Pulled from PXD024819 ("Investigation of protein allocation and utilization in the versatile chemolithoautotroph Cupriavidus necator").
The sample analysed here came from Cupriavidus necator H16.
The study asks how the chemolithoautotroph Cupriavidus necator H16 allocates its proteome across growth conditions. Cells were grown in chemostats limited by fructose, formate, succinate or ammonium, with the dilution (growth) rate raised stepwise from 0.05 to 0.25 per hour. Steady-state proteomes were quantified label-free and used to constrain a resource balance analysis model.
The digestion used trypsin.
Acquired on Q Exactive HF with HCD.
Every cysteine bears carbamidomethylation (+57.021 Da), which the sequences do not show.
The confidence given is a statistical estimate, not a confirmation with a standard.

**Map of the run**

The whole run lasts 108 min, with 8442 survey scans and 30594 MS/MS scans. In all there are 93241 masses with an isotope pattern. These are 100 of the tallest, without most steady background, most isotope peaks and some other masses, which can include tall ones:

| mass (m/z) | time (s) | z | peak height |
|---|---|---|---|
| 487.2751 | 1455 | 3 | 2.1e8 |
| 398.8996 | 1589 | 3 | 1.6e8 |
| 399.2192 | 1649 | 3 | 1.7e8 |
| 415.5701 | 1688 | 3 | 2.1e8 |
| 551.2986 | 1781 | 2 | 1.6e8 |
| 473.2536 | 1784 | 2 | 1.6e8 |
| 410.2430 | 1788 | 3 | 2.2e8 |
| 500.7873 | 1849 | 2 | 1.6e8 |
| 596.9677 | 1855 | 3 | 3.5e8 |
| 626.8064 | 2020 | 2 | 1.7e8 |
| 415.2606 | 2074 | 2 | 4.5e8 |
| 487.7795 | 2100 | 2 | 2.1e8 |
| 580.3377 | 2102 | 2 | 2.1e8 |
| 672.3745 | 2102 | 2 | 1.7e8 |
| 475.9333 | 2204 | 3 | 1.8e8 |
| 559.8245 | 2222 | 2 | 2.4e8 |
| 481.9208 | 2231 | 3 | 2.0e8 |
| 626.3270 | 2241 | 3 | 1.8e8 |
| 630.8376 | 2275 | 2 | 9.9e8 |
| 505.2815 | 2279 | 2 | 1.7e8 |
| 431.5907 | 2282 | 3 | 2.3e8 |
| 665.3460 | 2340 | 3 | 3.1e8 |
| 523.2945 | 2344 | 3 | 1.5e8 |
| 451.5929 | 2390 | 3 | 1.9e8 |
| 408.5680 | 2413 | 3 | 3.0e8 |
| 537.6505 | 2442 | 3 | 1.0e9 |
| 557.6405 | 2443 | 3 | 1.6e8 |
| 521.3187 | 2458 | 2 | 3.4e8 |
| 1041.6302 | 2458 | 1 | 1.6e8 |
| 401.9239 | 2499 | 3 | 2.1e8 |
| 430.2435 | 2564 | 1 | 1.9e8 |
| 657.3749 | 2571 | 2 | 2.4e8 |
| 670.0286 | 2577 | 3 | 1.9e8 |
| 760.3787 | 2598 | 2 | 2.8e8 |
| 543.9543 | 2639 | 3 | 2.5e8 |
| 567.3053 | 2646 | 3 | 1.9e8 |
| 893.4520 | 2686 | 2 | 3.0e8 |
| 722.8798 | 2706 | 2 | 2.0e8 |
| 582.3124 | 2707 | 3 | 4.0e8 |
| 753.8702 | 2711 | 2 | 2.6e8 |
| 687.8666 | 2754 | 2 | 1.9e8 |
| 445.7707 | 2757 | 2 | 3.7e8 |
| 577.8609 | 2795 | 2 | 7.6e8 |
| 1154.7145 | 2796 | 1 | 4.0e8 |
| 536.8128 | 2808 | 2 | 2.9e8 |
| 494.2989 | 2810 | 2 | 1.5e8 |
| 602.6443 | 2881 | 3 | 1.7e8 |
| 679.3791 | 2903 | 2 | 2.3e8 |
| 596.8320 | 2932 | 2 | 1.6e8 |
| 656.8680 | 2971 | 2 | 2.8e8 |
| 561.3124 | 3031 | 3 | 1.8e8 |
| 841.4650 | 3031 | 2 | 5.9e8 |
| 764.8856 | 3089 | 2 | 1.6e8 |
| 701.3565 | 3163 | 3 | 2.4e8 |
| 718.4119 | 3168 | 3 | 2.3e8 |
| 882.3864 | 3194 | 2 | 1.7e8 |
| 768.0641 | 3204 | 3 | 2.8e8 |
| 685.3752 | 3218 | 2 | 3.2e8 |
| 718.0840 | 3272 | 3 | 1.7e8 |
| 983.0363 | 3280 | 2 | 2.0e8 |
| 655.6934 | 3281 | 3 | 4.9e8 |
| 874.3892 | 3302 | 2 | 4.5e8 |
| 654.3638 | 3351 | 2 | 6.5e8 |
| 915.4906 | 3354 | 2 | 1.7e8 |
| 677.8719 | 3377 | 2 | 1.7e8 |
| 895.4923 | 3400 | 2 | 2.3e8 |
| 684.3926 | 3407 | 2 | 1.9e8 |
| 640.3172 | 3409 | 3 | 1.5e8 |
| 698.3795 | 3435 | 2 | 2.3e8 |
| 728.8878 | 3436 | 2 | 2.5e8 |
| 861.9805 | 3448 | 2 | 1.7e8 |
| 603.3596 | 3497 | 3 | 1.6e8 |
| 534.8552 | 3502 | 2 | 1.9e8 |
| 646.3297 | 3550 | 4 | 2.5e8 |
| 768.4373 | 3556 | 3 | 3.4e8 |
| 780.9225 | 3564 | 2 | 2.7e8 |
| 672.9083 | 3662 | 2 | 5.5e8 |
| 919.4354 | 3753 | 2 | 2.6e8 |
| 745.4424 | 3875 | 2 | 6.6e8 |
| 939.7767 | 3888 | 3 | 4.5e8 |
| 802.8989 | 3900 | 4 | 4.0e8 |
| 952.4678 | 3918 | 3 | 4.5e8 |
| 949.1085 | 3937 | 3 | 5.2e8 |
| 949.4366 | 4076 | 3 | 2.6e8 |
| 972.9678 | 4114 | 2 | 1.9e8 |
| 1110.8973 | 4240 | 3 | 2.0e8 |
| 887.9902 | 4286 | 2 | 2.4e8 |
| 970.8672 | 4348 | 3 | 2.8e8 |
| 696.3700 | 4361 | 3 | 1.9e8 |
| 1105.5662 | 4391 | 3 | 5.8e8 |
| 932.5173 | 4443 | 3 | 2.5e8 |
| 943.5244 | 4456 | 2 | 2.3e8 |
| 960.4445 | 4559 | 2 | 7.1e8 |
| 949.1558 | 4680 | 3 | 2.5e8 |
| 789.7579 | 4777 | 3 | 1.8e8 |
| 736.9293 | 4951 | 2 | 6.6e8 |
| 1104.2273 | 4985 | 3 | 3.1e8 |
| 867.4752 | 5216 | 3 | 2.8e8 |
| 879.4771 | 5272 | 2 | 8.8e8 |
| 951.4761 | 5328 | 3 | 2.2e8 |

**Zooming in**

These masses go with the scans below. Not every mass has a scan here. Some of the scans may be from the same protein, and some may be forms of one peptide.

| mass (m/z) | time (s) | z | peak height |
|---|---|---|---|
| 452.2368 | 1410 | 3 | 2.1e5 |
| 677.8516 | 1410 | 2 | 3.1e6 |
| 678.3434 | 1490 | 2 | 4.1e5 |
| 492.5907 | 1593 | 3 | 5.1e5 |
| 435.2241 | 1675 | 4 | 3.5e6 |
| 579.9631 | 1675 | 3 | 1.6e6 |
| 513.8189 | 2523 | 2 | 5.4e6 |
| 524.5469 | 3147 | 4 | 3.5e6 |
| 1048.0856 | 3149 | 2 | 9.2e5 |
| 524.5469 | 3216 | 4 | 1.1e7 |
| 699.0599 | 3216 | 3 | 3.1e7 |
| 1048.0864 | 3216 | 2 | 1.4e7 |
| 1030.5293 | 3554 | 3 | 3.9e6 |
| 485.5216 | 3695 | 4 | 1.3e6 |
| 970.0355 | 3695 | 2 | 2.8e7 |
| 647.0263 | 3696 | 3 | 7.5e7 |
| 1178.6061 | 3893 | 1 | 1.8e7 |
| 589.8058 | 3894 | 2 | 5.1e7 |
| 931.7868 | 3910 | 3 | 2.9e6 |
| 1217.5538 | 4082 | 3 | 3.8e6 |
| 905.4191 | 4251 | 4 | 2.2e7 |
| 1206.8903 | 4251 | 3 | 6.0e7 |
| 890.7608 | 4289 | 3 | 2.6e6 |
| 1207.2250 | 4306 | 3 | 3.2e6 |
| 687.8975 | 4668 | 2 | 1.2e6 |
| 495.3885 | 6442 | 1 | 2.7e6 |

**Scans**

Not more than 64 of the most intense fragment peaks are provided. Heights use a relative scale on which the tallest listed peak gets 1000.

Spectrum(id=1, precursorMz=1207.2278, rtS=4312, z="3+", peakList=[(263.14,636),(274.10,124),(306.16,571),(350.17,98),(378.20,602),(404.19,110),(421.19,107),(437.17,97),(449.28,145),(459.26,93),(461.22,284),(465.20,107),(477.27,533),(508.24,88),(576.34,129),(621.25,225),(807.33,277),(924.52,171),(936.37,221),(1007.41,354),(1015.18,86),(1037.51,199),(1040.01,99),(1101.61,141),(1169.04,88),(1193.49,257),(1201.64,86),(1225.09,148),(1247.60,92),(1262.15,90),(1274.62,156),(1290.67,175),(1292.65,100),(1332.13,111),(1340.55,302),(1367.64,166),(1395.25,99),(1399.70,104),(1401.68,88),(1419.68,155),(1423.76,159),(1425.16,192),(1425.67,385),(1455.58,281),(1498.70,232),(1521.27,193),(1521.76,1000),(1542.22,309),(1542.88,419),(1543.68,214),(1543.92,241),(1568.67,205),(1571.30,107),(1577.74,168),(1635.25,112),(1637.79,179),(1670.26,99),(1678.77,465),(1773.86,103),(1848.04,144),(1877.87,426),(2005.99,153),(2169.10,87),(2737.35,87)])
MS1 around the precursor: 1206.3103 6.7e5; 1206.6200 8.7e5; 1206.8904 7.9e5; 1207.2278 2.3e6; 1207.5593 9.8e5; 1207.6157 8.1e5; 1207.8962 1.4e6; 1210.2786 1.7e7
Interpreted peaks: [(404.19, "y3 +PCK"), (461.22, "y4 +G"), (621.25, "y5 +C"), (807.33, "y6 +W"), (936.37, "y7 +E"), (1007.41, "y8 +A"), (1193.49, "y9 +W"), (1340.55, "y10 +F"), (1455.58, "y11 +D"), (1568.67, "y12 +L"), (1877.87, "y15 +PVL"), (1225.09, "y20^2"), (1274.62, "y21^2 +V"), (1332.13, "y22^2 +D"), (1367.64, "y23^2 +A"), (1425.16, "y24^2 +D"), (1498.70, "y25^2 +F"), (1542.22, "y26^2 +S"), (1577.74, "y27^2 +A"), (1635.25, "y28^2 +D"), (1678.77, "y29^2 +S"), (263.14, "b2 +YV"), (350.17, "b3 +S"), (465.20, "b4 +D"), (1670.26, "y29-NH3^2"), (274.10, "int SDA"), (1425.67, "y24^2 iso1")]
Candidate: YVSDASFDADVLQSDKPVLLDFWAEWCGPCK picked at isotope +1 (confidence 99%)
Source protein: Thioredoxin (trxA, Q0K932)

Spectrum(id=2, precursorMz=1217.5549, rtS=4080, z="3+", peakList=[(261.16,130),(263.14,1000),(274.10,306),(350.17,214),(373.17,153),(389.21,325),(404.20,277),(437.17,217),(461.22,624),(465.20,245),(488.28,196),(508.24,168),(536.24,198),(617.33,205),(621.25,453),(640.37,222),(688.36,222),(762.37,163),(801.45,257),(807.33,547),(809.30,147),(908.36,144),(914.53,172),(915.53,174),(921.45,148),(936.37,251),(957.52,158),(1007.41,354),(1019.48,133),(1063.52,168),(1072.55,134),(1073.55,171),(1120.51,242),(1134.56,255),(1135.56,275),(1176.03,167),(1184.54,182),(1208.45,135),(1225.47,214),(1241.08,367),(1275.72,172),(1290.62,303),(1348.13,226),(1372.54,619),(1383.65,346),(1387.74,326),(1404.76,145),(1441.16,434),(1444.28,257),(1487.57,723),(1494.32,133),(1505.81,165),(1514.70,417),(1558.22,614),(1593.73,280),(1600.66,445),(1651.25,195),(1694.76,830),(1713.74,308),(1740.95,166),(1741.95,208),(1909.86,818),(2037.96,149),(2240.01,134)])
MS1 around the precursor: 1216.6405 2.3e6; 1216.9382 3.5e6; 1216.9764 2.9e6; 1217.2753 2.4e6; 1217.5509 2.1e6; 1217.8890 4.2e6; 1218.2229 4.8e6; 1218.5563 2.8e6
Interpreted peaks: [(404.20, "y3 +PCK"), (461.22, "y4 +G"), (621.25, "y5 +C"), (807.33, "y6 +W"), (936.37, "y7 +E"), (1007.41, "y8 +A"), (1225.47, "y9 +W[Dioxidation]"), (1372.54, "y10 +F"), (1487.57, "y11 +D"), (1600.66, "y12 +L"), (1713.74, "y13 +L"), (1909.86, "y15 +PV"), (2037.96, "y16 +K"), (1019.48, "y16^2"), (2240.01, "y18 +SD"), (1120.51, "y18^2"), (1184.54, "y19^2 +Q"), (1241.08, "y20^2 +L"), (1290.62, "y21^2 +V"), (1348.13, "y22^2 +D"), (1383.65, "y23^2 +A"), (1441.16, "y24^2 +D"), (1514.70, "y25^2 +F"), (1558.22, "y26^2 +S"), (1593.73, "y27^2 +A"), (1651.25, "y28^2 +D"), (1694.76, "y29^2 +S"), (263.14, "b2 +YV"), (350.17, "b3 +S"), (465.20, "b4 +D"), (536.24, "b5 +A"), (1208.45, "y9-NH3"), (1176.03, "y19-NH3^2"), (508.24, "a5"), (274.10, "int SDA"), (373.17, "int VSDA")]
Candidate: YVSDASFDADVLQSDKPVLLDFW[Dioxidation]AEWCGPCK (confidence 90%)
Source protein: Thioredoxin (trxA, Q0K932)

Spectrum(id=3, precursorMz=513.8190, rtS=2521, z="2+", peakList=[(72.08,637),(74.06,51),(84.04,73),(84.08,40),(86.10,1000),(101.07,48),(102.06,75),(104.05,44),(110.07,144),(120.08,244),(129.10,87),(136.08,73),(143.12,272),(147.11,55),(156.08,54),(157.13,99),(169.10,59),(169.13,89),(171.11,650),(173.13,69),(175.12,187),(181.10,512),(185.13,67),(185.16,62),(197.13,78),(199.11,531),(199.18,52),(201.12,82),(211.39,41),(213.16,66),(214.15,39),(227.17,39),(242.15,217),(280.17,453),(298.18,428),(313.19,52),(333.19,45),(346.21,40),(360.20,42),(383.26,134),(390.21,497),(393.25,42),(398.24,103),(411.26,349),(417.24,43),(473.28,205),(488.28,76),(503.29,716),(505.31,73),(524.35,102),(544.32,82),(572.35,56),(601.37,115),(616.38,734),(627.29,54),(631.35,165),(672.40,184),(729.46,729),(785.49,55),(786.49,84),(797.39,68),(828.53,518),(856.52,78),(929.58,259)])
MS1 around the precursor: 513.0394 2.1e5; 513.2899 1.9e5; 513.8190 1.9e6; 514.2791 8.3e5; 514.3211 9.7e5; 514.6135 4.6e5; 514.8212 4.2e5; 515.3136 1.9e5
Interpreted peaks: [(175.12, "y1 +R"), (333.19, "y3 +AS"), (390.21, "y4 +G"), (503.29, "y5 +L"), (616.38, "y6 +I"), (729.46, "y7 +L"), (828.53, "y8 +V"), (929.58, "y9 +T"), (199.11, "b2 +PT"), (298.18, "b3 +V"), (411.26, "b4 +L"), (524.35, "b5 +I"), (181.10, "b2-H2O"), (280.17, "b3-H2O"), (393.25, "b4-H2O"), (171.11, "a2"), (383.26, "a4"), (173.13, "int TV-CO"), (185.16, "int VL-CO"), (199.18, "int LI-CO"), (201.12, "int TV"), (213.16, "int VL"), (227.17, "int LI"), (242.15, "int LGA"), (72.08, "imm. V"), (74.06, "imm. T"), (86.10, "imm. L/I")]
Candidate: PTVLILGASR (confidence 99%)
Source protein: Dehydrogenase with different specificities (Related to short-chain alcohol dehydrogenases) (H16_A0171, Q0KF98)
Probably mixed in: GFAHDVVALSAGIQR/3 at m/z 514.28, with y4 473.28, y5 544.32, b6 627.29, y6 631.35, b8 797.39

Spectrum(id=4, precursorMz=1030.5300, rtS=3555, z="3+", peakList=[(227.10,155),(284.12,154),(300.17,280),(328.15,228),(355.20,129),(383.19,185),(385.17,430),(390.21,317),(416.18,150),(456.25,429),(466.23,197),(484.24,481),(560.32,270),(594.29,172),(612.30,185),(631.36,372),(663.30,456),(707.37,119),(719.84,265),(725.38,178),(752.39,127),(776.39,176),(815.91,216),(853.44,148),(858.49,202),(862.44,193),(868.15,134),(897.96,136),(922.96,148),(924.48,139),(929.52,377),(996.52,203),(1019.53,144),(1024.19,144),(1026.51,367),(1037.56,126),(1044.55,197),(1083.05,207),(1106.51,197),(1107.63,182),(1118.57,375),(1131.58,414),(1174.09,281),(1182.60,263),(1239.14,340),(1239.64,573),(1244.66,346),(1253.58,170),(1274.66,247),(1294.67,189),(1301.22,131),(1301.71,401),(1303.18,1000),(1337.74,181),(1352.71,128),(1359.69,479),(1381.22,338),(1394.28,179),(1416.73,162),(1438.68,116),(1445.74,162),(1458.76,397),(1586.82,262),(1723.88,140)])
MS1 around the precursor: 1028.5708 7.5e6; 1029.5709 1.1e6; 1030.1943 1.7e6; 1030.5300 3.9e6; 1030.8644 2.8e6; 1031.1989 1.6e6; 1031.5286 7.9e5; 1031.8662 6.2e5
Interpreted peaks: [(390.21, "y3 +GWK"), (560.32, "y5 +GL"), (631.36, "y6 +A"), (858.49, "y9 +GAV"), (929.52, "y10 +A"), (1044.55, "y11 +D"), (1131.58, "y12 +S"), (1244.66, "y13 +L"), (1359.69, "y14 +D"), (1458.76, "y15 +V"), (1586.82, "y16 +Q"), (1723.88, "y17 +H"), (862.44, "y17^2"), (897.96, "y18^2 +A"), (1026.51, "y21^2 +GAE"), (1083.05, "y22^2 +L"), (1118.57, "y23^2 +A"), (1182.60, "y24^2 +Q"), (1239.14, "y25^2 +L"), (1274.66, "y26^2 +A"), (1303.18, "y27^2 +G"), (1352.71, "y28^2 +V"), (1381.22, "y29^2 +G"), (1445.74, "y30^2 +E"), (996.52, "y31^3 +P"), (328.15, "b3 +TPE"), (385.17, "b4 +G"), (484.24, "b5 +V"), (612.30, "b7 +GA"), (725.38, "b8 +L"), (853.44, "b9 +Q"), (924.48, "b10 +A"), (1037.56, "b11 +L"), (1294.67, "b14 +GAE"), (815.91, "b17^2 +AHQ"), (922.96, "b19^2 +VD"), (1174.09, "y24-NH3^2"), (466.23, "b5-H2O"), (594.29, "b7-H2O"), (707.37, "b8-H2O"), (456.25, "a5"), (1024.19, "p-H2O^3"), (227.10, "int PE"), (284.12, "int PEG"), (383.19, "int PEGV"), (1239.64, "y25^2 iso1")]
Candidate: TPEGVGALQALGAEAHQVDLSDAGAVAGLGWK picked at isotope +1 (confidence 99%)
Source protein: Dehydrogenase with different specificities (Related to short-chain alcohol dehydrogenases) (H16_A0171, Q0KF98)

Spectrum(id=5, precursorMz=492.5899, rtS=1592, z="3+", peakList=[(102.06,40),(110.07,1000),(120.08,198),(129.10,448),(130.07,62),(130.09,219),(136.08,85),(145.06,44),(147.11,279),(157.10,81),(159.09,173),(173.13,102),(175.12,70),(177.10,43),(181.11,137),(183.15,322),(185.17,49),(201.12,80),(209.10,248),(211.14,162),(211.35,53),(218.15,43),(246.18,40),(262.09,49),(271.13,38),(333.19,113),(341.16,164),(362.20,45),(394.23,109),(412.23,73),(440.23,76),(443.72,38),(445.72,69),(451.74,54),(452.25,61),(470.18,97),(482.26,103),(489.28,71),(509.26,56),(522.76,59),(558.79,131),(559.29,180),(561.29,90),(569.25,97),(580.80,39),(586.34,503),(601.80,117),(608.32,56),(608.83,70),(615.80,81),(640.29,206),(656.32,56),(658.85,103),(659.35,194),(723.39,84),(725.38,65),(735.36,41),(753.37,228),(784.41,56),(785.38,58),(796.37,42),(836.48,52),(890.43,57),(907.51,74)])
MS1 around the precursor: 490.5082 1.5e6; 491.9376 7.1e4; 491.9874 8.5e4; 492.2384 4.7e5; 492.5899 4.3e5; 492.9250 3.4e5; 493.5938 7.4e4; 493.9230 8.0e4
Interpreted peaks: [(147.11, "y1 +K"), (246.18, "y2 +V"), (489.28, "y4 +GW"), (586.34, "y5 +P"), (723.39, "y6 +H"), (362.20, "y6^2"), (836.48, "y7 +L"), (907.51, "y8 +A"), (209.10, "b2 +HA"), (470.18, "b4 +TC"), (569.25, "b5 +V"), (640.29, "b6 +A"), (753.37, "b7 +L"), (890.43, "b8 +H"), (445.72, "b8^2"), (522.76, "b10^2 +PG"), (615.80, "b11^2 +W"), (129.10, "y1-H2O"), (130.09, "y1-NH3"), (735.36, "b7-H2O"), (656.32, "b12-H2O^2"), (181.11, "a2"), (725.38, "a7"), (262.09, "int TC"), (341.16, "int PGW"), (440.23, "int PGWV"), (110.07, "imm. H"), (159.09, "imm. W")]
Candidate: HATCVALHPGWVK (confidence 99%)
Source protein: Dehydrogenase with different specificities (Related to short-chain alcohol dehydrogenases) (H16_A0171, Q0KF98)

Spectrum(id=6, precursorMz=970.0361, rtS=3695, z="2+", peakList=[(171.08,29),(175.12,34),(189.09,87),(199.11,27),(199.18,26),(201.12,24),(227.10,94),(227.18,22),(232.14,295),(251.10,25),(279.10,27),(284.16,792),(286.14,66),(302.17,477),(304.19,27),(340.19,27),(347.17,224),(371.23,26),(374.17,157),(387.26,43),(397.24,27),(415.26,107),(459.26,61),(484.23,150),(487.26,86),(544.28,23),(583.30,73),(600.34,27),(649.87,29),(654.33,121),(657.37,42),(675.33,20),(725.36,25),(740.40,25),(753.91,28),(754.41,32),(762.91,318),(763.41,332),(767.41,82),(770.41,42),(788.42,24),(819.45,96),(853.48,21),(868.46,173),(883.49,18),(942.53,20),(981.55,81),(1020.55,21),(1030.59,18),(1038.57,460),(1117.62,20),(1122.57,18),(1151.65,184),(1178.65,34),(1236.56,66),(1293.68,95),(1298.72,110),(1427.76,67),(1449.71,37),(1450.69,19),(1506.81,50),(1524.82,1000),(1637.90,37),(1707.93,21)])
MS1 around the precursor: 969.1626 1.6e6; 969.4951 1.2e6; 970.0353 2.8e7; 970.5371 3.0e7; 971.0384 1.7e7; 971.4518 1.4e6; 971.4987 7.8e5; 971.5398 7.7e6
Interpreted peaks: [(175.12, "y1 +R"), (232.14, "y2 +G"), (347.17, "y3 +N[Deamidated]"), (484.23, "y4 +H"), (583.30, "y5 +V"), (654.33, "y6 +A"), (767.41, "y7 +I"), (868.46, "y8 +T"), (981.55, "y9 +L"), (1038.57, "y10 +G"), (1151.65, "y11 +I"), (1298.72, "y12 +F"), (649.87, "y12^2"), (1427.76, "y13 +E"), (1524.82, "y14 +P"), (762.91, "y14^2"), (1637.90, "y15 +L"), (819.45, "y15^2"), (189.09, "b2 +ST"), (302.17, "b3 +I"), (415.26, "b4 +L"), (788.42, "b7 +PEF"), (1707.93, "b16"), (1020.55, "y10-H2O"), (1506.81, "y14-H2O"), (753.91, "y14-H2O^2"), (171.08, "b2-H2O"), (284.16, "b3-H2O"), (397.24, "b4-H2O"), (770.41, "b7-H2O"), (883.49, "b8-H2O"), (387.26, "a4"), (199.11, "int PE-CO"), (199.18, "int IL-CO"), (227.10, "int PE"), (227.18, "int IL"), (340.19, "int LPE"), (374.17, "int PEF"), (487.26, "int LPEF"), (544.28, "int PEFIG"), (754.41, "y14-H2O^2 iso1"), (763.41, "y14^2 iso1")]
Candidate: STILPEFIGLTIAVHN[Deamidated]GR (confidence 99%)
Source protein: Small ribosomal subunit protein uS19 (rpsS, Q0K623)

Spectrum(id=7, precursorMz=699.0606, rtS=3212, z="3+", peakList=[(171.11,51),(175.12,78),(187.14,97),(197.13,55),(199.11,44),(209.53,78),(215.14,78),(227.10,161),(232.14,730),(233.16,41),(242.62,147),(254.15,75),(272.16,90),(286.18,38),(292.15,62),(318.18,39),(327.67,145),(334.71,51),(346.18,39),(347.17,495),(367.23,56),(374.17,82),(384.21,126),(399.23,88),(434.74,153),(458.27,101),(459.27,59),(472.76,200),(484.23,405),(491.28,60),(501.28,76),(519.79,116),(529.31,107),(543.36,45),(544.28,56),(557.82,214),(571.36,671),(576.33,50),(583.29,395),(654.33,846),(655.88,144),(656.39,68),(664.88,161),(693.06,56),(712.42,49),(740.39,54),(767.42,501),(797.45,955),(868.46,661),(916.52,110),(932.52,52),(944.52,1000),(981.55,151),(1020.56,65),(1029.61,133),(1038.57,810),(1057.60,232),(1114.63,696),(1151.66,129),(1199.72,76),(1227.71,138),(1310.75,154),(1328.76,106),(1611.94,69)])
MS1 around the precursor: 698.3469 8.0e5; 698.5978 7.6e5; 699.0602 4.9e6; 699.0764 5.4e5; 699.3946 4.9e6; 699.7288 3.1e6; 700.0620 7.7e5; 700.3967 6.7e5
Compared with scan 6, this peptide measures about 156.10 Da heavier. Shared peaks include scan 6's y4, y5, y6, y7, y8, y9, y10 and y11. Shifted by that mass: that scan's b3 to 458.27 (b4 here), b4 to 571.36 (b5 here), b7 to 944.52 (b8 here).
Interpreted peaks: [(175.12, "y1 +R"), (232.14, "y2 +G"), (347.17, "y3 +N[Deamidated]"), (484.23, "y4 +H"), (242.62, "y4^2"), (583.29, "y5 +V"), (292.15, "y5^2"), (654.33, "y6 +A"), (327.67, "y6^2"), (767.42, "y7 +I"), (384.21, "y7^2"), (868.46, "y8 +T"), (434.74, "y8^2"), (981.55, "y9 +L"), (491.28, "y9^2"), (1038.57, "y10 +G"), (519.79, "y10^2"), (1151.66, "y11 +I"), (576.33, "y11^2"), (458.27, "b4"), (571.36, "b5 +L"), (334.71, "b6^2 +P"), (797.45, "b7 +E"), (399.23, "b7^2"), (944.52, "b8 +F"), (472.76, "b8^2"), (1057.60, "b9 +I"), (529.31, "b9^2"), (1114.63, "b10 +G"), (557.82, "b10^2"), (1227.71, "b11 +L"), (1328.76, "b12 +T"), (664.88, "b12^2"), (1611.94, "b15 +IAV"), (932.52, "b17^2 +HN[Deamidated]"), (1020.56, "y10-H2O"), (1310.75, "b12-H2O"), (655.88, "b12-H2O^2"), (712.42, "b13-H2O^2"), (543.36, "a5"), (916.52, "a8"), (1029.61, "a9"), (1199.72, "a11"), (693.06, "p-H2O^3"), (171.11, "int IG"), (187.14, "int TI-CO"), (197.13, "int TI-H2O"), (199.11, "int PE-CO"), (215.14, "int TI"), (227.10, "int PE"), (254.15, "int GLT-H2O"), (272.16, "int GLT"), (286.18, "int TIA"), (318.18, "int FIG"), (374.17, "int PEF"), (544.28, "int PEFIG")]
Candidate: RSTILPEFIGLTIAVHN[Deamidated]GR (confidence 99%)
Source protein: Small ribosomal subunit protein uS19 (rpsS, Q0K623)

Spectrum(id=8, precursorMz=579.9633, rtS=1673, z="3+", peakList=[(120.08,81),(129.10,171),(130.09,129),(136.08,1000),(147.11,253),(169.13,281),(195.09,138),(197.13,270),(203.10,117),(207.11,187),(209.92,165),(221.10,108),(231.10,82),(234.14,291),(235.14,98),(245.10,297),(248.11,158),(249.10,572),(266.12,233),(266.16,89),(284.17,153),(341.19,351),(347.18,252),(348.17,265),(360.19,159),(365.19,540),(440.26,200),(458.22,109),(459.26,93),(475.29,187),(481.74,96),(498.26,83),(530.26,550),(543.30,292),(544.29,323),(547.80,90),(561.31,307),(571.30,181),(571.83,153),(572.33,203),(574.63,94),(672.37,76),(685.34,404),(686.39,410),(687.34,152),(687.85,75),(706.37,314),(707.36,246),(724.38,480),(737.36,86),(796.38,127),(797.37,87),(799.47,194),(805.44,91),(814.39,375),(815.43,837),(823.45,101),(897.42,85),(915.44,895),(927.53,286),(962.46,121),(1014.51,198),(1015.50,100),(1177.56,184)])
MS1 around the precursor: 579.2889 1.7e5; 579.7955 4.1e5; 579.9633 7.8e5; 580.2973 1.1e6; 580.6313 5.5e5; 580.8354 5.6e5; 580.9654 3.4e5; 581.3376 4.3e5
Interpreted peaks: [(147.11, "y1 +K"), (284.17, "y2 +H"), (341.19, "y3 +G"), (440.26, "y4 +V"), (571.30, "y5 +M"), (685.34, "y6 +N"), (814.39, "y7 +E"), (915.44, "y8 +T"), (458.22, "y8^2"), (1014.51, "y9 +V"), (1177.56, "y10 +Y"), (266.12, "b2 +QH"), (365.19, "b3 +V"), (561.31, "b5 +PV"), (724.38, "b6 +Y"), (823.45, "b7 +V"), (796.38, "b14^2"), (129.10, "y1-H2O"), (130.09, "y1-NH3"), (266.16, "y2-H2O"), (897.42, "y8-H2O"), (248.11, "b2-H2O"), (249.10, "b2-NH3"), (347.18, "b3-H2O"), (348.17, "b3-NH3"), (543.30, "b5-H2O"), (544.29, "b5-NH3"), (706.37, "b6-H2O"), (707.36, "b6-NH3"), (805.44, "b7-H2O"), (169.13, "int VP-CO"), (195.09, "int GH"), (197.13, "int VP"), (203.10, "int TE-CO"), (231.10, "int TE"), (360.19, "int PVY"), (459.26, "int VPVY"), (136.08, "imm. Y")]
Candidate: QHVPVYVTENMVGHK (confidence 99%)
Source protein: Small ribosomal subunit protein uS19 (rpsS, Q0K623)

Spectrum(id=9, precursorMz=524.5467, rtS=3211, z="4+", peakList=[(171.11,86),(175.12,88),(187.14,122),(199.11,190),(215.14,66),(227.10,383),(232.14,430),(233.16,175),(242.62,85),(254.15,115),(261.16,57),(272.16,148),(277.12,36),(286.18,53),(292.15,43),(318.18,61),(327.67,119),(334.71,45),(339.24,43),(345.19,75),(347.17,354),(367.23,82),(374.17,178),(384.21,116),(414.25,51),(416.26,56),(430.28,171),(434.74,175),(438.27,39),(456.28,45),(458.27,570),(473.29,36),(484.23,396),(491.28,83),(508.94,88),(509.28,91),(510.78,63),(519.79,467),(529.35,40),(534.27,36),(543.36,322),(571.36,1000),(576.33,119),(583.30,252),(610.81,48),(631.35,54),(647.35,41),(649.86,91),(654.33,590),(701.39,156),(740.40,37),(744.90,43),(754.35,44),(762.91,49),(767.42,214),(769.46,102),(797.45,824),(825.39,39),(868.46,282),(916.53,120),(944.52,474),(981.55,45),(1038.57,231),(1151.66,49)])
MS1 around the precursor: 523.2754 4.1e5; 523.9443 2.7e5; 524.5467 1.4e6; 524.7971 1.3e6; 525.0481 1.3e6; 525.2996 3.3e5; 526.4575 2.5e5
The same neutral mass as scan 7, in a different charge state and at about the same time. The peaks in common include that scan's y8, y8^2, y9, y9^2, y10, y10^2, y11 and y11^2.
Interpreted peaks: [(175.12, "y1 +R"), (232.14, "y2 +G"), (347.17, "y3 +N[Deamidated]"), (484.23, "y4 +H"), (242.62, "y4^2"), (583.30, "y5 +V"), (292.15, "y5^2"), (654.33, "y6 +A"), (327.67, "y6^2"), (767.42, "y7 +I"), (384.21, "y7^2"), (868.46, "y8 +T"), (434.74, "y8^2"), (981.55, "y9 +L"), (491.28, "y9^2"), (1038.57, "y10 +G"), (519.79, "y10^2"), (1151.66, "y11 +I"), (576.33, "y11^2"), (649.86, "y12^2 +F"), (762.91, "y14^2 +PE"), (508.94, "y14^3"), (345.19, "b3 +RST"), (458.27, "b4 +I"), (571.36, "b5 +L"), (334.71, "b6^2 +P"), (797.45, "b7 +E"), (944.52, "b8 +F"), (510.78, "y10-H2O^2"), (430.28, "a4"), (543.36, "a5"), (769.46, "a7"), (916.53, "a8"), (171.11, "int IG"), (187.14, "int TI-CO"), (199.11, "int PE-CO"), (215.14, "int TI"), (227.10, "int PE"), (233.16, "int FI-CO"), (254.15, "int GLT-H2O"), (261.16, "int FI"), (272.16, "int GLT"), (277.12, "int EF"), (286.18, "int TIA"), (318.18, "int FIG"), (374.17, "int PEF"), (509.28, "y14^3 iso1")]
Candidate: RSTILPEFIGLTIAVHN[Deamidated]GR (confidence 99%)
Source protein: Small ribosomal subunit protein uS19 (rpsS, Q0K623)

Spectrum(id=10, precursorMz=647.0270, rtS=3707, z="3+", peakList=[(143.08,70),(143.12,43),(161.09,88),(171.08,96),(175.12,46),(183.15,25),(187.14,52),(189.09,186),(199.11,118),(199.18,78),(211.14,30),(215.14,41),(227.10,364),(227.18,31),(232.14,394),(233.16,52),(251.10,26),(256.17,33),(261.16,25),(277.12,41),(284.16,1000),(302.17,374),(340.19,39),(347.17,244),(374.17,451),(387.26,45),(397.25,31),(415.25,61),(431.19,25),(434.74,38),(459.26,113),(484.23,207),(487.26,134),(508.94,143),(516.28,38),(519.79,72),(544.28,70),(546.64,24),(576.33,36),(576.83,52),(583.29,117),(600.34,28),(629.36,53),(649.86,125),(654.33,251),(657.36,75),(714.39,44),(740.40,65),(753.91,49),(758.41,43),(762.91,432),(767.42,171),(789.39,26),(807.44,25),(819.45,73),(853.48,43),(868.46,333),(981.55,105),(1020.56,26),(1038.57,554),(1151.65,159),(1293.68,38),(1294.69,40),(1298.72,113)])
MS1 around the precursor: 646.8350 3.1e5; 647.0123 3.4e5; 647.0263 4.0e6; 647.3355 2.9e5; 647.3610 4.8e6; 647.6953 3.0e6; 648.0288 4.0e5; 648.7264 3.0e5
Same neutral mass as scan 6, in a different charge state and at about the same time. The peaks in common include scan 6's y8, y9, y10, y11, y12, y12^2, y14^2 and y15^2.
Interpreted peaks: [(175.12, "y1 +R"), (232.14, "y2 +G"), (347.17, "y3 +N[Deamidated]"), (484.23, "y4 +H"), (583.29, "y5 +V"), (654.33, "y6 +A"), (767.42, "y7 +I"), (868.46, "y8 +T"), (434.74, "y8^2"), (981.55, "y9 +L"), (1038.57, "y10 +G"), (519.79, "y10^2"), (1151.65, "y11 +I"), (576.33, "y11^2"), (1298.72, "y12 +F"), (649.86, "y12^2"), (714.39, "y13^2 +E"), (762.91, "y14^2 +P"), (819.45, "y15^2 +L"), (546.64, "y15^3"), (189.09, "b2 +ST"), (302.17, "b3 +I"), (415.25, "b4 +L"), (1020.56, "y10-H2O"), (753.91, "y14-H2O^2"), (171.08, "b2-H2O"), (284.16, "b3-H2O"), (397.25, "b4-H2O"), (161.09, "a2"), (387.26, "a4"), (183.15, "int LP-CO"), (187.14, "int TI-CO"), (199.11, "int PE-CO"), (199.18, "int IL-CO"), (211.14, "int LP"), (215.14, "int TI"), (227.10, "int PE"), (227.18, "int IL"), (233.16, "int FI-CO"), (261.16, "int FI"), (277.12, "int EF"), (340.19, "int LPE"), (374.17, "int PEF"), (487.26, "int LPEF"), (544.28, "int PEFIG"), (657.36, "int PEFIGL")]
Candidate: STILPEFIGLTIAVHN[Deamidated]GR (confidence 99%)
Source protein: Small ribosomal subunit protein uS19 (rpsS, Q0K623)

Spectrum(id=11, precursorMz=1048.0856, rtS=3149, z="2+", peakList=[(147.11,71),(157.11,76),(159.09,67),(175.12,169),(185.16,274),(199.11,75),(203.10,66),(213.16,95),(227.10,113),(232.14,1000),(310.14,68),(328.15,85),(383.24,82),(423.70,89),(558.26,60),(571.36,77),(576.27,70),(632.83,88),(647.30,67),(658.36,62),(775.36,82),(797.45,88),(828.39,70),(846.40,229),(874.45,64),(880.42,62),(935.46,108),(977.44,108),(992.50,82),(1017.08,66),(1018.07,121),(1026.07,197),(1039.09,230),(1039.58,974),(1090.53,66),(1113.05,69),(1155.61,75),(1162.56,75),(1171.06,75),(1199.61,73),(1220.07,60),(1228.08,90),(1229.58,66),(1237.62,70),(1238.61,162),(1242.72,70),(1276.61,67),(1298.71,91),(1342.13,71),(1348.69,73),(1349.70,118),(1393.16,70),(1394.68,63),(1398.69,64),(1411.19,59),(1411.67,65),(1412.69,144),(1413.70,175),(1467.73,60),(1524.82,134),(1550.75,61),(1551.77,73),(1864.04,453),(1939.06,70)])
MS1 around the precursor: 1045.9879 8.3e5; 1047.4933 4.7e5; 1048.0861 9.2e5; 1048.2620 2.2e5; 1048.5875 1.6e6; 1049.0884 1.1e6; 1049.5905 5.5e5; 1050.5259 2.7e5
The same neutral mass as scan 9, in a different charge state. Recurring here: that scan's b5, b7, y1 and y2.
Interpreted peaks: [(175.12, "y1 +R"), (232.14, "y2 +G"), (1298.71, "y12"), (1524.82, "y14 +PE"), (1939.06, "y18"), (571.36, "b5"), (797.45, "b7 +PE"), (1864.04, "b17"), (157.11, "y1-H2O"), (1039.09, "p-H2O^2"), (1039.58, "p-NH3^2"), (199.11, "int PE-CO"), (227.10, "int PE")]
Candidate: RSTILPEFIGLTIAVHN[Deamidated]GR (confidence 60%); else another sequence or form (confidence 40%)
Source protein: Small ribosomal subunit protein uS19 (rpsS, Q0K623), if the peptide is right

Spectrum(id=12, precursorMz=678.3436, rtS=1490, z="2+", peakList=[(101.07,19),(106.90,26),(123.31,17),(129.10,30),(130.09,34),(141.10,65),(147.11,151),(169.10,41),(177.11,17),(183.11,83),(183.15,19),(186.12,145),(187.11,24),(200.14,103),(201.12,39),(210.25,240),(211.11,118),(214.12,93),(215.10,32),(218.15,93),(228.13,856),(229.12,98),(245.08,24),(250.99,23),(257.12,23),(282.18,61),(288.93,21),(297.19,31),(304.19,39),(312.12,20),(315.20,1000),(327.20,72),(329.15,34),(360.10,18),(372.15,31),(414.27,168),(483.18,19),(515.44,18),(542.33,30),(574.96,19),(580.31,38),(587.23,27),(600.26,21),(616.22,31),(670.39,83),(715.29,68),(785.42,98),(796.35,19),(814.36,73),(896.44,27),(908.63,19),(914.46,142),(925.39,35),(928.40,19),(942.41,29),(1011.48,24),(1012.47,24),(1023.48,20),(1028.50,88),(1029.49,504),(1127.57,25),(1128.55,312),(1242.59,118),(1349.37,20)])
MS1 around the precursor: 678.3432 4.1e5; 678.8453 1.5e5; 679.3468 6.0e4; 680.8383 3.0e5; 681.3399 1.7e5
Interpreted peaks: [(147.11, "y1 +K"), (218.15, "y2 +A"), (315.20, "y3 +P"), (414.27, "y4 +V"), (542.33, "y5 +Q"), (670.39, "y6 +Q"), (785.42, "y7 +N[Deamidated]"), (914.46, "y8 +E"), (1029.49, "y9 +D"), (1128.55, "y10 +V"), (1242.59, "y11 +N"), (228.13, "b2 +IN"), (327.20, "b3 +V"), (814.36, "b7"), (942.41, "b8 +Q"), (129.10, "y1-H2O"), (130.09, "y1-NH3"), (201.12, "y2-NH3"), (297.19, "y3-H2O"), (896.44, "y8-H2O"), (1011.48, "y9-H2O"), (211.11, "b2-NH3"), (796.35, "b7-H2O"), (925.39, "b8-NH3"), (1023.48, "b9-H2O"), (200.14, "a2"), (141.10, "int PA-CO"), (169.10, "int PA"), (186.12, "int NV-CO"), (187.11, "int VD-CO"), (214.12, "int NV"), (215.10, "int VD"), (245.08, "int DE"), (257.12, "int QQ"), (329.15, "int NVD"), (360.10, "int DEN[Deamidated]"), (372.15, "int N[Deamidated]QQ"), (101.07, "imm. Q"), (1012.47, "y9-H2O iso1")]
Candidate: INVDEN[Deamidated]QQVPAK (confidence 99%)
Source protein: Thioredoxin (trxA, Q0K932)

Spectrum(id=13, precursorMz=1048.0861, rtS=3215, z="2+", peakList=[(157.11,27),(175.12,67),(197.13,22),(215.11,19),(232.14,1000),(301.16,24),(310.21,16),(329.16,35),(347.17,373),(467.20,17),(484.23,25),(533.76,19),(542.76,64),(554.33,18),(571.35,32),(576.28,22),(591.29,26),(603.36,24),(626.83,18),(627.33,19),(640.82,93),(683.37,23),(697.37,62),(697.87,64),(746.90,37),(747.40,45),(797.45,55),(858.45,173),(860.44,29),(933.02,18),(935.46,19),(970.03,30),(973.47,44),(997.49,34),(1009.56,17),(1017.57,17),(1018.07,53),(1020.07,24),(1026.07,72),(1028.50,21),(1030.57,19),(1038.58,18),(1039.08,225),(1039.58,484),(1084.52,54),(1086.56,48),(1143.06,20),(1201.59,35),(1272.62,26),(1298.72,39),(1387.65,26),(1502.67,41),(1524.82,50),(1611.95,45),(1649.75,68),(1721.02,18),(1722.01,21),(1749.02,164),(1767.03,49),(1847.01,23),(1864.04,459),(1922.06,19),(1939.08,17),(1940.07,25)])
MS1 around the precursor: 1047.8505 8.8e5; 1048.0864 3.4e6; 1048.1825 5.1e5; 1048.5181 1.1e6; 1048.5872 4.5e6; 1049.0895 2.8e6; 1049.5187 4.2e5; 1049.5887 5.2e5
The same neutral mass as scan 9, in a different charge state and at about the same time. Shared peaks include that scan's b5, b7, y1, y2, y3, y4 and y10.
Interpreted peaks: [(175.12, "y1 +R"), (232.14, "y2 +G"), (347.17, "y3 +N[Deamidated]"), (484.23, "y4 +H"), (1038.58, "y10"), (1298.72, "y12 +FI"), (1524.82, "y14 +PE"), (1939.08, "y18"), (970.03, "y18^2"), (571.35, "b5"), (797.45, "b7 +PE"), (1611.95, "b15"), (1749.02, "b16 +H"), (1864.04, "b17 +N[Deamidated]"), (157.11, "y1-H2O"), (215.11, "y2-NH3"), (329.16, "y3-H2O"), (467.20, "y4-NH3"), (1922.06, "y18-NH3"), (554.33, "b5-NH3"), (1847.01, "b17-NH3"), (1721.02, "a16"), (1039.08, "p-H2O^2"), (1039.58, "p-NH3^2"), (1722.01, "a16 iso1"), (1940.07, "y18 iso1")]
Candidate: RSTILPEFIGLTIAVHN[Deamidated]GR (confidence 90%)
Source protein: Small ribosomal subunit protein uS19 (rpsS, Q0K623)

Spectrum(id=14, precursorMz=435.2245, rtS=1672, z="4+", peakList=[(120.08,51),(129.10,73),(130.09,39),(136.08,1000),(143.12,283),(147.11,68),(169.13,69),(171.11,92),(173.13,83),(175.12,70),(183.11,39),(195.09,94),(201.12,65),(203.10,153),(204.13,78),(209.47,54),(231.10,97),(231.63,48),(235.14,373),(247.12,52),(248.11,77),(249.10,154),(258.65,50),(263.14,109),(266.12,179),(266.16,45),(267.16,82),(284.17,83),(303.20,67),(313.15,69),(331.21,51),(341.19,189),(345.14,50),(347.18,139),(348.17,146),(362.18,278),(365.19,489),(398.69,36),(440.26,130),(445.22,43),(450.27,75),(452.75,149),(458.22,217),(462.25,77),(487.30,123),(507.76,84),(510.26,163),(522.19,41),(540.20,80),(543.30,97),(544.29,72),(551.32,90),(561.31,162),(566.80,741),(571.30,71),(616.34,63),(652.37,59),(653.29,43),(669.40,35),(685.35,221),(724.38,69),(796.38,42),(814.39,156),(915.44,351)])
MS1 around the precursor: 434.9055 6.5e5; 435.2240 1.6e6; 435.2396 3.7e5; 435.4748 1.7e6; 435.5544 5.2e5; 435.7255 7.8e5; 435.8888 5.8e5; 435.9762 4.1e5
The same neutral mass as scan 8, in a different charge state and at about the same time. Shared peaks include scan 8's y2, y3, y4, y5, y6, y7, y8 and y8^2.
Interpreted peaks: [(147.11, "y1 +K"), (284.17, "y2 +H"), (341.19, "y3 +G"), (440.26, "y4 +V"), (571.30, "y5 +M"), (685.35, "y6 +N"), (814.39, "y7 +E"), (915.44, "y8 +T"), (458.22, "y8^2"), (507.76, "y9^2 +V"), (266.12, "b2 +QH"), (365.19, "b3 +V"), (462.25, "b4 +P"), (231.63, "b4^2"), (561.31, "b5 +V"), (724.38, "b6 +Y"), (129.10, "y1-H2O"), (130.09, "y1-NH3"), (266.16, "y2-H2O"), (398.69, "y7-H2O^2"), (248.11, "b2-H2O"), (249.10, "b2-NH3"), (347.18, "b3-H2O"), (348.17, "b3-NH3"), (445.22, "b4-NH3"), (543.30, "b5-H2O"), (544.29, "b5-NH3"), (173.13, "int VT-CO"), (183.11, "int VT-H2O"), (195.09, "int GH"), (201.12, "int VT"), (203.10, "int TE-CO"), (231.10, "int TE"), (235.14, "int VY-CO"), (263.14, "int VY"), (345.14, "int TEN"), (136.08, "imm. Y")]
Candidate: QHVPVYVTENMVGHK (confidence 99%)
Source protein: Small ribosomal subunit protein uS19 (rpsS, Q0K623)
Probably mixed in: GEHSEITTFVGK/3 at m/z 435.55, with y2 204.13, y3 303.20, y4 450.27, b5 540.20, y5 551.32, y6 652.37, b6 653.29

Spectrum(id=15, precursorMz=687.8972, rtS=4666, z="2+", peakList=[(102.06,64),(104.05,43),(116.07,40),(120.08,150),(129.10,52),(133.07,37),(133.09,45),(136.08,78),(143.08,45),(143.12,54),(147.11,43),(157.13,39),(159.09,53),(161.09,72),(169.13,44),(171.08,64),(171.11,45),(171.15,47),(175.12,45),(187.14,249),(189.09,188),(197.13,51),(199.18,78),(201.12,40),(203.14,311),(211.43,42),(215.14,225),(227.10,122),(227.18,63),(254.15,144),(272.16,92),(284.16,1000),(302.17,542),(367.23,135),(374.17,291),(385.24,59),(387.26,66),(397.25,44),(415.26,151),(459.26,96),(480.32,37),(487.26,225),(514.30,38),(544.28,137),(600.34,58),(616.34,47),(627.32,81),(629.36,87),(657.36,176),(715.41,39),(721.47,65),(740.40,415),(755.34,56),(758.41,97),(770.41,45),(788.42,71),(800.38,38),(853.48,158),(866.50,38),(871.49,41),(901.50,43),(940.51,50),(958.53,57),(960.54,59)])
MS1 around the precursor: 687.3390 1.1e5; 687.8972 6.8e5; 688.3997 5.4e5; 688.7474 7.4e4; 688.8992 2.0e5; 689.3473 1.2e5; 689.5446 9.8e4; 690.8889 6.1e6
Relative to scan 6, this peptide measures about 564.28 Da lighter. Shared peaks include that scan's b2, b3, b4 and b7. Moved by the same mass: scan 6's y7 to 203.14 (y2 here), y14 to 960.54 (y9 here).
Interpreted peaks: [(203.14, "y2 +IA"), (960.54, "y9"), (189.09, "b2 +ST"), (302.17, "b3 +I"), (415.26, "b4 +L"), (788.42, "b7 +PEF"), (901.50, "b8 +I"), (958.53, "b9 +G"), (171.08, "b2-H2O"), (284.16, "b3-H2O"), (397.25, "b4-H2O"), (770.41, "b7-H2O"), (940.51, "b9-H2O"), (161.09, "a2"), (387.26, "a4"), (254.15, "int GLT-H2O"), (272.16, "int GLT"), (374.17, "int PEF"), (385.24, "int IGLT"), (487.26, "int LPEF"), (544.28, "int PEFIG"), (657.36, "int PEFIGL"), (102.06, "imm. E"), (120.08, "imm. F")]
Candidate: STILPEFIGLTIA (confidence 99%)
Source protein: Small ribosomal subunit protein uS19 (rpsS, Q0K623)

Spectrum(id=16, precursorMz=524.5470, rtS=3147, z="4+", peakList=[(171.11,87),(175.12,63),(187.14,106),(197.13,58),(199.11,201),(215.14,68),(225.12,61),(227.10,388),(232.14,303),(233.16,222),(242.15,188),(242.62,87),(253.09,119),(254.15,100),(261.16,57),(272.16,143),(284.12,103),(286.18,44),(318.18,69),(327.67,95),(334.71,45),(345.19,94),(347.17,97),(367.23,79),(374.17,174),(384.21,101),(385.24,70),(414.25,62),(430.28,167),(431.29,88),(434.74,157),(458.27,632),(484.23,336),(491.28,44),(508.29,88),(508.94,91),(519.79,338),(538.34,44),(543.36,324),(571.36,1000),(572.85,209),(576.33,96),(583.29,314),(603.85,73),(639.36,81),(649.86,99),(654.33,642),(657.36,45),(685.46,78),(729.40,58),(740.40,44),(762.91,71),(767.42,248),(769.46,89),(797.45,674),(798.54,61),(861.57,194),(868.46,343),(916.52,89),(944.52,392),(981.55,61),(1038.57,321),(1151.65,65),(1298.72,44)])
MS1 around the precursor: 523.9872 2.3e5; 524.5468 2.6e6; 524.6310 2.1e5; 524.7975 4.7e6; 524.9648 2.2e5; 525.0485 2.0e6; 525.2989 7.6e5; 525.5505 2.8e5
Same neutral mass as scan 7, in a different charge state. Recurring here: that scan's y8, y8^2, y9, y9^2, y10, y10^2, y11 and y11^2.
Interpreted peaks: [(175.12, "y1 +R"), (232.14, "y2 +G"), (347.17, "y3 +N[Deamidated]"), (484.23, "y4 +H"), (242.62, "y4^2"), (583.29, "y5 +V"), (654.33, "y6 +A"), (327.67, "y6^2"), (767.42, "y7 +I"), (384.21, "y7^2"), (868.46, "y8 +T"), (434.74, "y8^2"), (981.55, "y9 +L"), (491.28, "y9^2"), (1038.57, "y10 +G"), (519.79, "y10^2"), (1151.65, "y11 +I"), (576.33, "y11^2"), (1298.72, "y12 +F"), (649.86, "y12^2"), (762.91, "y14^2 +PE"), (508.94, "y14^3"), (345.19, "b3 +RST"), (458.27, "b4 +I"), (571.36, "b5 +L"), (286.18, "b5^2"), (334.71, "b6^2 +P"), (797.45, "b7 +E"), (944.52, "b8 +F"), (430.28, "a4"), (543.36, "a5"), (769.46, "a7"), (916.52, "a8"), (171.11, "int IG"), (187.14, "int TI-CO"), (197.13, "int TI-H2O"), (199.11, "int PE-CO"), (215.14, "int TI"), (227.10, "int PE"), (233.16, "int FI-CO"), (253.09, "int HN[Deamidated]"), (254.15, "int GLT-H2O"), (261.16, "int FI"), (272.16, "int GLT"), (318.18, "int FIG"), (374.17, "int PEF"), (385.24, "int IGLT"), (657.36, "int PEFIGL")]
Candidate: RSTILPEFIGLTIAVHN[Deamidated]GR (confidence 99%)
Source protein: Small ribosomal subunit protein uS19 (rpsS, Q0K623)

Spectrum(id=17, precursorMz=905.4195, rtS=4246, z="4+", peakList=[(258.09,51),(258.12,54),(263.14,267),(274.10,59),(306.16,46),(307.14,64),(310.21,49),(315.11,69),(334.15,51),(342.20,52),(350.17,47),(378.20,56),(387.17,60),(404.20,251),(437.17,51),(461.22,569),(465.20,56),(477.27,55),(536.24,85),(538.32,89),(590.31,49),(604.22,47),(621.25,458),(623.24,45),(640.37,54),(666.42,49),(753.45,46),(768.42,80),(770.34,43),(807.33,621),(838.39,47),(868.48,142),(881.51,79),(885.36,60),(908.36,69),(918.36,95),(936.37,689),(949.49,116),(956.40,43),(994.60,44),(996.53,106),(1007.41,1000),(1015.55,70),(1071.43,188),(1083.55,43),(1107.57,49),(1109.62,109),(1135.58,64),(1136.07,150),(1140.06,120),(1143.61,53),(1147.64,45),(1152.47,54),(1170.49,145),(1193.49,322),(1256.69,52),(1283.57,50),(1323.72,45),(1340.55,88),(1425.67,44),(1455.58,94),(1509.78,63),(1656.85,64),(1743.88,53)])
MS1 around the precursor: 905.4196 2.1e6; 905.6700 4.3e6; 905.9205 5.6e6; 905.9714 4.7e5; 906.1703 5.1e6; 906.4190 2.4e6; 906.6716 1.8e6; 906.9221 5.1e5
Relative to scan 2, the neutral mass is about 31.99 Da lighter. Shared peaks include scan 2's b4, b5, y3, y4, y5, y6, y7 and y8. Shifted by that mass: scan 2's y9 to 1193.49, y10 to 1340.55, y11 to 1455.58.
Interpreted peaks: [(307.14, "y2 +CK"), (404.20, "y3 +P"), (461.22, "y4 +G"), (621.25, "y5 +C"), (807.33, "y6 +W"), (936.37, "y7 +E"), (1007.41, "y8 +A"), (1193.49, "y9 +W"), (1340.55, "y10 +F"), (1455.58, "y11 +D"), (263.14, "b2 +YV"), (350.17, "b3 +S"), (465.20, "b4 +D"), (536.24, "b5 +A"), (770.34, "b7 +SF"), (885.36, "b8 +D"), (956.40, "b9 +A"), (1071.43, "b10 +D"), (1170.49, "b11 +V"), (1283.57, "b12 +L"), (1140.06, "b21^2"), (387.17, "y3-NH3"), (604.22, "y5-NH3"), (918.36, "y7-H2O"), (258.09, "int PC"), (258.12, "int WA"), (274.10, "int SDA"), (306.16, "int FW-CO"), (310.21, "int PVL"), (315.11, "int CGP"), (334.15, "int FW"), (342.20, "int LLD"), (538.32, "int PVLLD")]
Candidate: YVSDASFDADVLQSDKPVLLDFWAEWCGPCK (confidence 99%)
Source protein: Thioredoxin (trxA, Q0K932)

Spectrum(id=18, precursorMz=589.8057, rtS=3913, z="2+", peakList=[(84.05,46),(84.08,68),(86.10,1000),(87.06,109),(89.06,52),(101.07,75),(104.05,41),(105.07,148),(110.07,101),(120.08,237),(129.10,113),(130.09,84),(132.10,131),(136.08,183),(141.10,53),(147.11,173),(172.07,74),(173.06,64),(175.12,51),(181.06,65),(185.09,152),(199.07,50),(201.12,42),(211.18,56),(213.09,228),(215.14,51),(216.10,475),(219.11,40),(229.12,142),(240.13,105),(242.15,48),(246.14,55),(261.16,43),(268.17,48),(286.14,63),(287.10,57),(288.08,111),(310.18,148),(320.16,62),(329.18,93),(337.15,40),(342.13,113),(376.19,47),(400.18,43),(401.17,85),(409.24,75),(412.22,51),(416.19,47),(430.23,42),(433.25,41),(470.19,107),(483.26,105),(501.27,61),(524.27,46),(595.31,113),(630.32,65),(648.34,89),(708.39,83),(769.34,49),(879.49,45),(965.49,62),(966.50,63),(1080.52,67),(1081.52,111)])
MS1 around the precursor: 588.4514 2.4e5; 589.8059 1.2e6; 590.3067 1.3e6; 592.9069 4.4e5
Interpreted peaks: [(132.10, "y1 +L"), (246.14, "y2 +N"), (216.10, "b2 +SQ"), (329.18, "b3 +L"), (430.23, "b4 +T"), (501.27, "b5 +A"), (648.34, "b6 +F"), (229.12, "y2-NH3"), (286.14, "y3-NH3"), (400.18, "y4-H2O"), (401.17, "y4-NH3"), (199.07, "b2-NH3"), (412.22, "b4-H2O"), (483.26, "b5-H2O"), (630.32, "b6-H2O"), (172.07, "int GN"), (173.06, "int DG"), (215.14, "int LT"), (219.11, "int AF"), (242.15, "int QL"), (261.16, "int FL"), (287.10, "int DGN"), (320.16, "int TAF"), (376.19, "int FLD"), (433.25, "int LTAF"), (84.05, "imm. Q-NH3"), (86.10, "imm. L/I"), (87.06, "imm. N"), (101.07, "imm. Q"), (120.08, "imm. F")]
Candidate: SQLTAFLDGNL (confidence 99%)
Source protein: Thioredoxin (trxA, Q0K932)

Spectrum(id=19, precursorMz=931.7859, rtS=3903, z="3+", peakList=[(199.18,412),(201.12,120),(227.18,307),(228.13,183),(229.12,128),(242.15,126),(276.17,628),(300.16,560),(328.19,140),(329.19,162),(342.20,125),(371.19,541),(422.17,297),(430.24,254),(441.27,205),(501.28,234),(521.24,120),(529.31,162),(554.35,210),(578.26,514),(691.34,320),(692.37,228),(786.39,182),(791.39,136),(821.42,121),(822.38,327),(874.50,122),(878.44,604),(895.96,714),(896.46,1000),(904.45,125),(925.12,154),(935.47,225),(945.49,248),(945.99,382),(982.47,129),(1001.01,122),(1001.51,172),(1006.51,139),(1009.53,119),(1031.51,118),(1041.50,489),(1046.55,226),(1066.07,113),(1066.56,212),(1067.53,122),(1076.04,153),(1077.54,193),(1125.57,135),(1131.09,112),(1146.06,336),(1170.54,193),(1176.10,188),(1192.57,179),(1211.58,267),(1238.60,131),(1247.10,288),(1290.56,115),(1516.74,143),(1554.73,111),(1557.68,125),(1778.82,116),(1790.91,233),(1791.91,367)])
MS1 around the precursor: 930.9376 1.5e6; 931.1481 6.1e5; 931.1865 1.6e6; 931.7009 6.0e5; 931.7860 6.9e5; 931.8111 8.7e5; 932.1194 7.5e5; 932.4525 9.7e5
Interpreted peaks: -
Candidate: unidentified

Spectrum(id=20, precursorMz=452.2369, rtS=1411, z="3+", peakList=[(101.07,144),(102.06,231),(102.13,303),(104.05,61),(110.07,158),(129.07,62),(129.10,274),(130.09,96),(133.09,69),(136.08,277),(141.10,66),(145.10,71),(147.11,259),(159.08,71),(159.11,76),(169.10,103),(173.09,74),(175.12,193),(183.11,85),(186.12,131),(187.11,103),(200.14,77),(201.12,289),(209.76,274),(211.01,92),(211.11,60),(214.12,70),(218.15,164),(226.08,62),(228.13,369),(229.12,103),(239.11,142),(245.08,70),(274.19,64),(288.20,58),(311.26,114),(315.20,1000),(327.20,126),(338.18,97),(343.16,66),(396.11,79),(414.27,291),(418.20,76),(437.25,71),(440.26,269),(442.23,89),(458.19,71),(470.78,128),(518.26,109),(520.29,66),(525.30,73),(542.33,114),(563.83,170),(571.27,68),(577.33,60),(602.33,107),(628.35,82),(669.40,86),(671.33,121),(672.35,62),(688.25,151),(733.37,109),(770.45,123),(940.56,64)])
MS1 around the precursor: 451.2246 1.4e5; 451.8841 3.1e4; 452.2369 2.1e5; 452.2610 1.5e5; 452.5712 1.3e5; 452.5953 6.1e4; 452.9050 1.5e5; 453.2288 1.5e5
Compared with scan 12, this peptide measures about 0.98 Da lighter. The peaks in common include scan 12's b2, b3, y1, y2, y3, y4 and y5.
Interpreted peaks: [(147.11, "y1 +K"), (218.15, "y2 +A"), (315.20, "y3 +P"), (414.27, "y4 +V"), (542.33, "y5 +Q"), (228.13, "b2 +IN"), (327.20, "b3 +V"), (442.23, "b4 +D"), (571.27, "b5 +E"), (129.10, "y1-H2O"), (130.09, "y1-NH3"), (201.12, "y2-NH3"), (525.30, "y5-NH3"), (211.11, "b2-NH3"), (200.14, "a2"), (458.19, "int NVDE"), (101.07, "imm. Q"), (102.06, "imm. E")]
Candidate: INVDENQQVPAK (confidence 99%)
Source protein: Thioredoxin (trxA, Q0K932)
Probably mixed in: VESVGLTTKPPAR/3 at m/z 452.26, with y1 175.12, b2 229.12, y4 440.26, y6 669.40, y7 770.45, y9 940.56

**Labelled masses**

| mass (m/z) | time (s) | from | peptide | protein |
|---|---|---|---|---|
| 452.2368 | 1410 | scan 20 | INVDENQQVPAK | trxA |
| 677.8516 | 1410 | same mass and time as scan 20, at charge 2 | INVDENQQVPAK | trxA |
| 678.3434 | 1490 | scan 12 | INVDEN[Deamidated]QQVPAK | trxA |
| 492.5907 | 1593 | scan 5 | HATCVALHPGWVK | Dehydrogenase with different specificities (Related to short-chain alcohol dehydrogenases) (Q0KF98) |
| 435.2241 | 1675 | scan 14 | QHVPVYVTENMVGHK | rpsS |
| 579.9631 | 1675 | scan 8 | QHVPVYVTENMVGHK | rpsS |
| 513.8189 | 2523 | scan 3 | PTVLILGASR | Dehydrogenase with different specificities (Related to short-chain alcohol dehydrogenases) (Q0KF98) |
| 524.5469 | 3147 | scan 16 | RSTILPEFIGLTIAVHN[Deamidated]GR | rpsS |
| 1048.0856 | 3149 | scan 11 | RSTILPEFIGLTIAVHN[Deamidated]GR (uncertain) | rpsS, if the peptide is right |
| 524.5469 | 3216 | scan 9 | RSTILPEFIGLTIAVHN[Deamidated]GR | rpsS |
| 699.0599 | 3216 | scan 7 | RSTILPEFIGLTIAVHN[Deamidated]GR | rpsS |
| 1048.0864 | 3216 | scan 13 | RSTILPEFIGLTIAVHN[Deamidated]GR | rpsS |
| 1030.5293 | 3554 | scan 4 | TPEGVGALQALGAEAHQVDLSDAGAVAGLGWK picked at isotope +1 | Dehydrogenase with different specificities (Related to short-chain alcohol dehydrogenases) (Q0KF98) |
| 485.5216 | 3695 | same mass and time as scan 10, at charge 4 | STILPEFIGLTIAVHN[Deamidated]GR | rpsS |
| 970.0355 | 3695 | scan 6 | STILPEFIGLTIAVHN[Deamidated]GR | rpsS |
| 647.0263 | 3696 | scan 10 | STILPEFIGLTIAVHN[Deamidated]GR | rpsS |
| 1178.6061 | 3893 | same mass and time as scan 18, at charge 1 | SQLTAFLDGNL | trxA |
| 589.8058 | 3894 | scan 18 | SQLTAFLDGNL | trxA |
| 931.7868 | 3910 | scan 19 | unassigned | - |
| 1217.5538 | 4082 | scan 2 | YVSDASFDADVLQSDKPVLLDFW[Dioxidation]AEWCGPCK | trxA |
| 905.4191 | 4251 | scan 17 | YVSDASFDADVLQSDKPVLLDFWAEWCGPCK | trxA |
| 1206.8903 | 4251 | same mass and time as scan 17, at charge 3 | YVSDASFDADVLQSDKPVLLDFWAEWCGPCK | trxA |
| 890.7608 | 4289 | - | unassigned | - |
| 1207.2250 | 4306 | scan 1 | YVSDASFDADVLQSDKPVLLDFWAEWCGPCK picked at isotope +1 | trxA |
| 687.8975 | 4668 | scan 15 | STILPEFIGLTIA | rpsS |
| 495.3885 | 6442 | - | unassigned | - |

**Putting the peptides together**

- Scans 1, 2, 12, 17, 18 and 20: 3 peptides of Thioredoxin (trxA, Q0K932). These scans cover residues 7-37, 59-70 and 98-108 of its 108 residues.
- Scans 3, 4 and 5: 3 peptides of Dehydrogenase with different specificities (Related to short-chain alcohol dehydrogenases) (H16_A0171, Q0KF98). These scans cover residues 2-11, 34-65 and 170-182 of its 226 residues.
- Scans 6, 7, 8, 9, 10, 13, 14, 15 and 16: 4 peptides of Small ribosomal subunit protein uS19 (rpsS, Q0K623). These scans cover residues 37-70 of its 91 residues. Scan 11 may belong here too.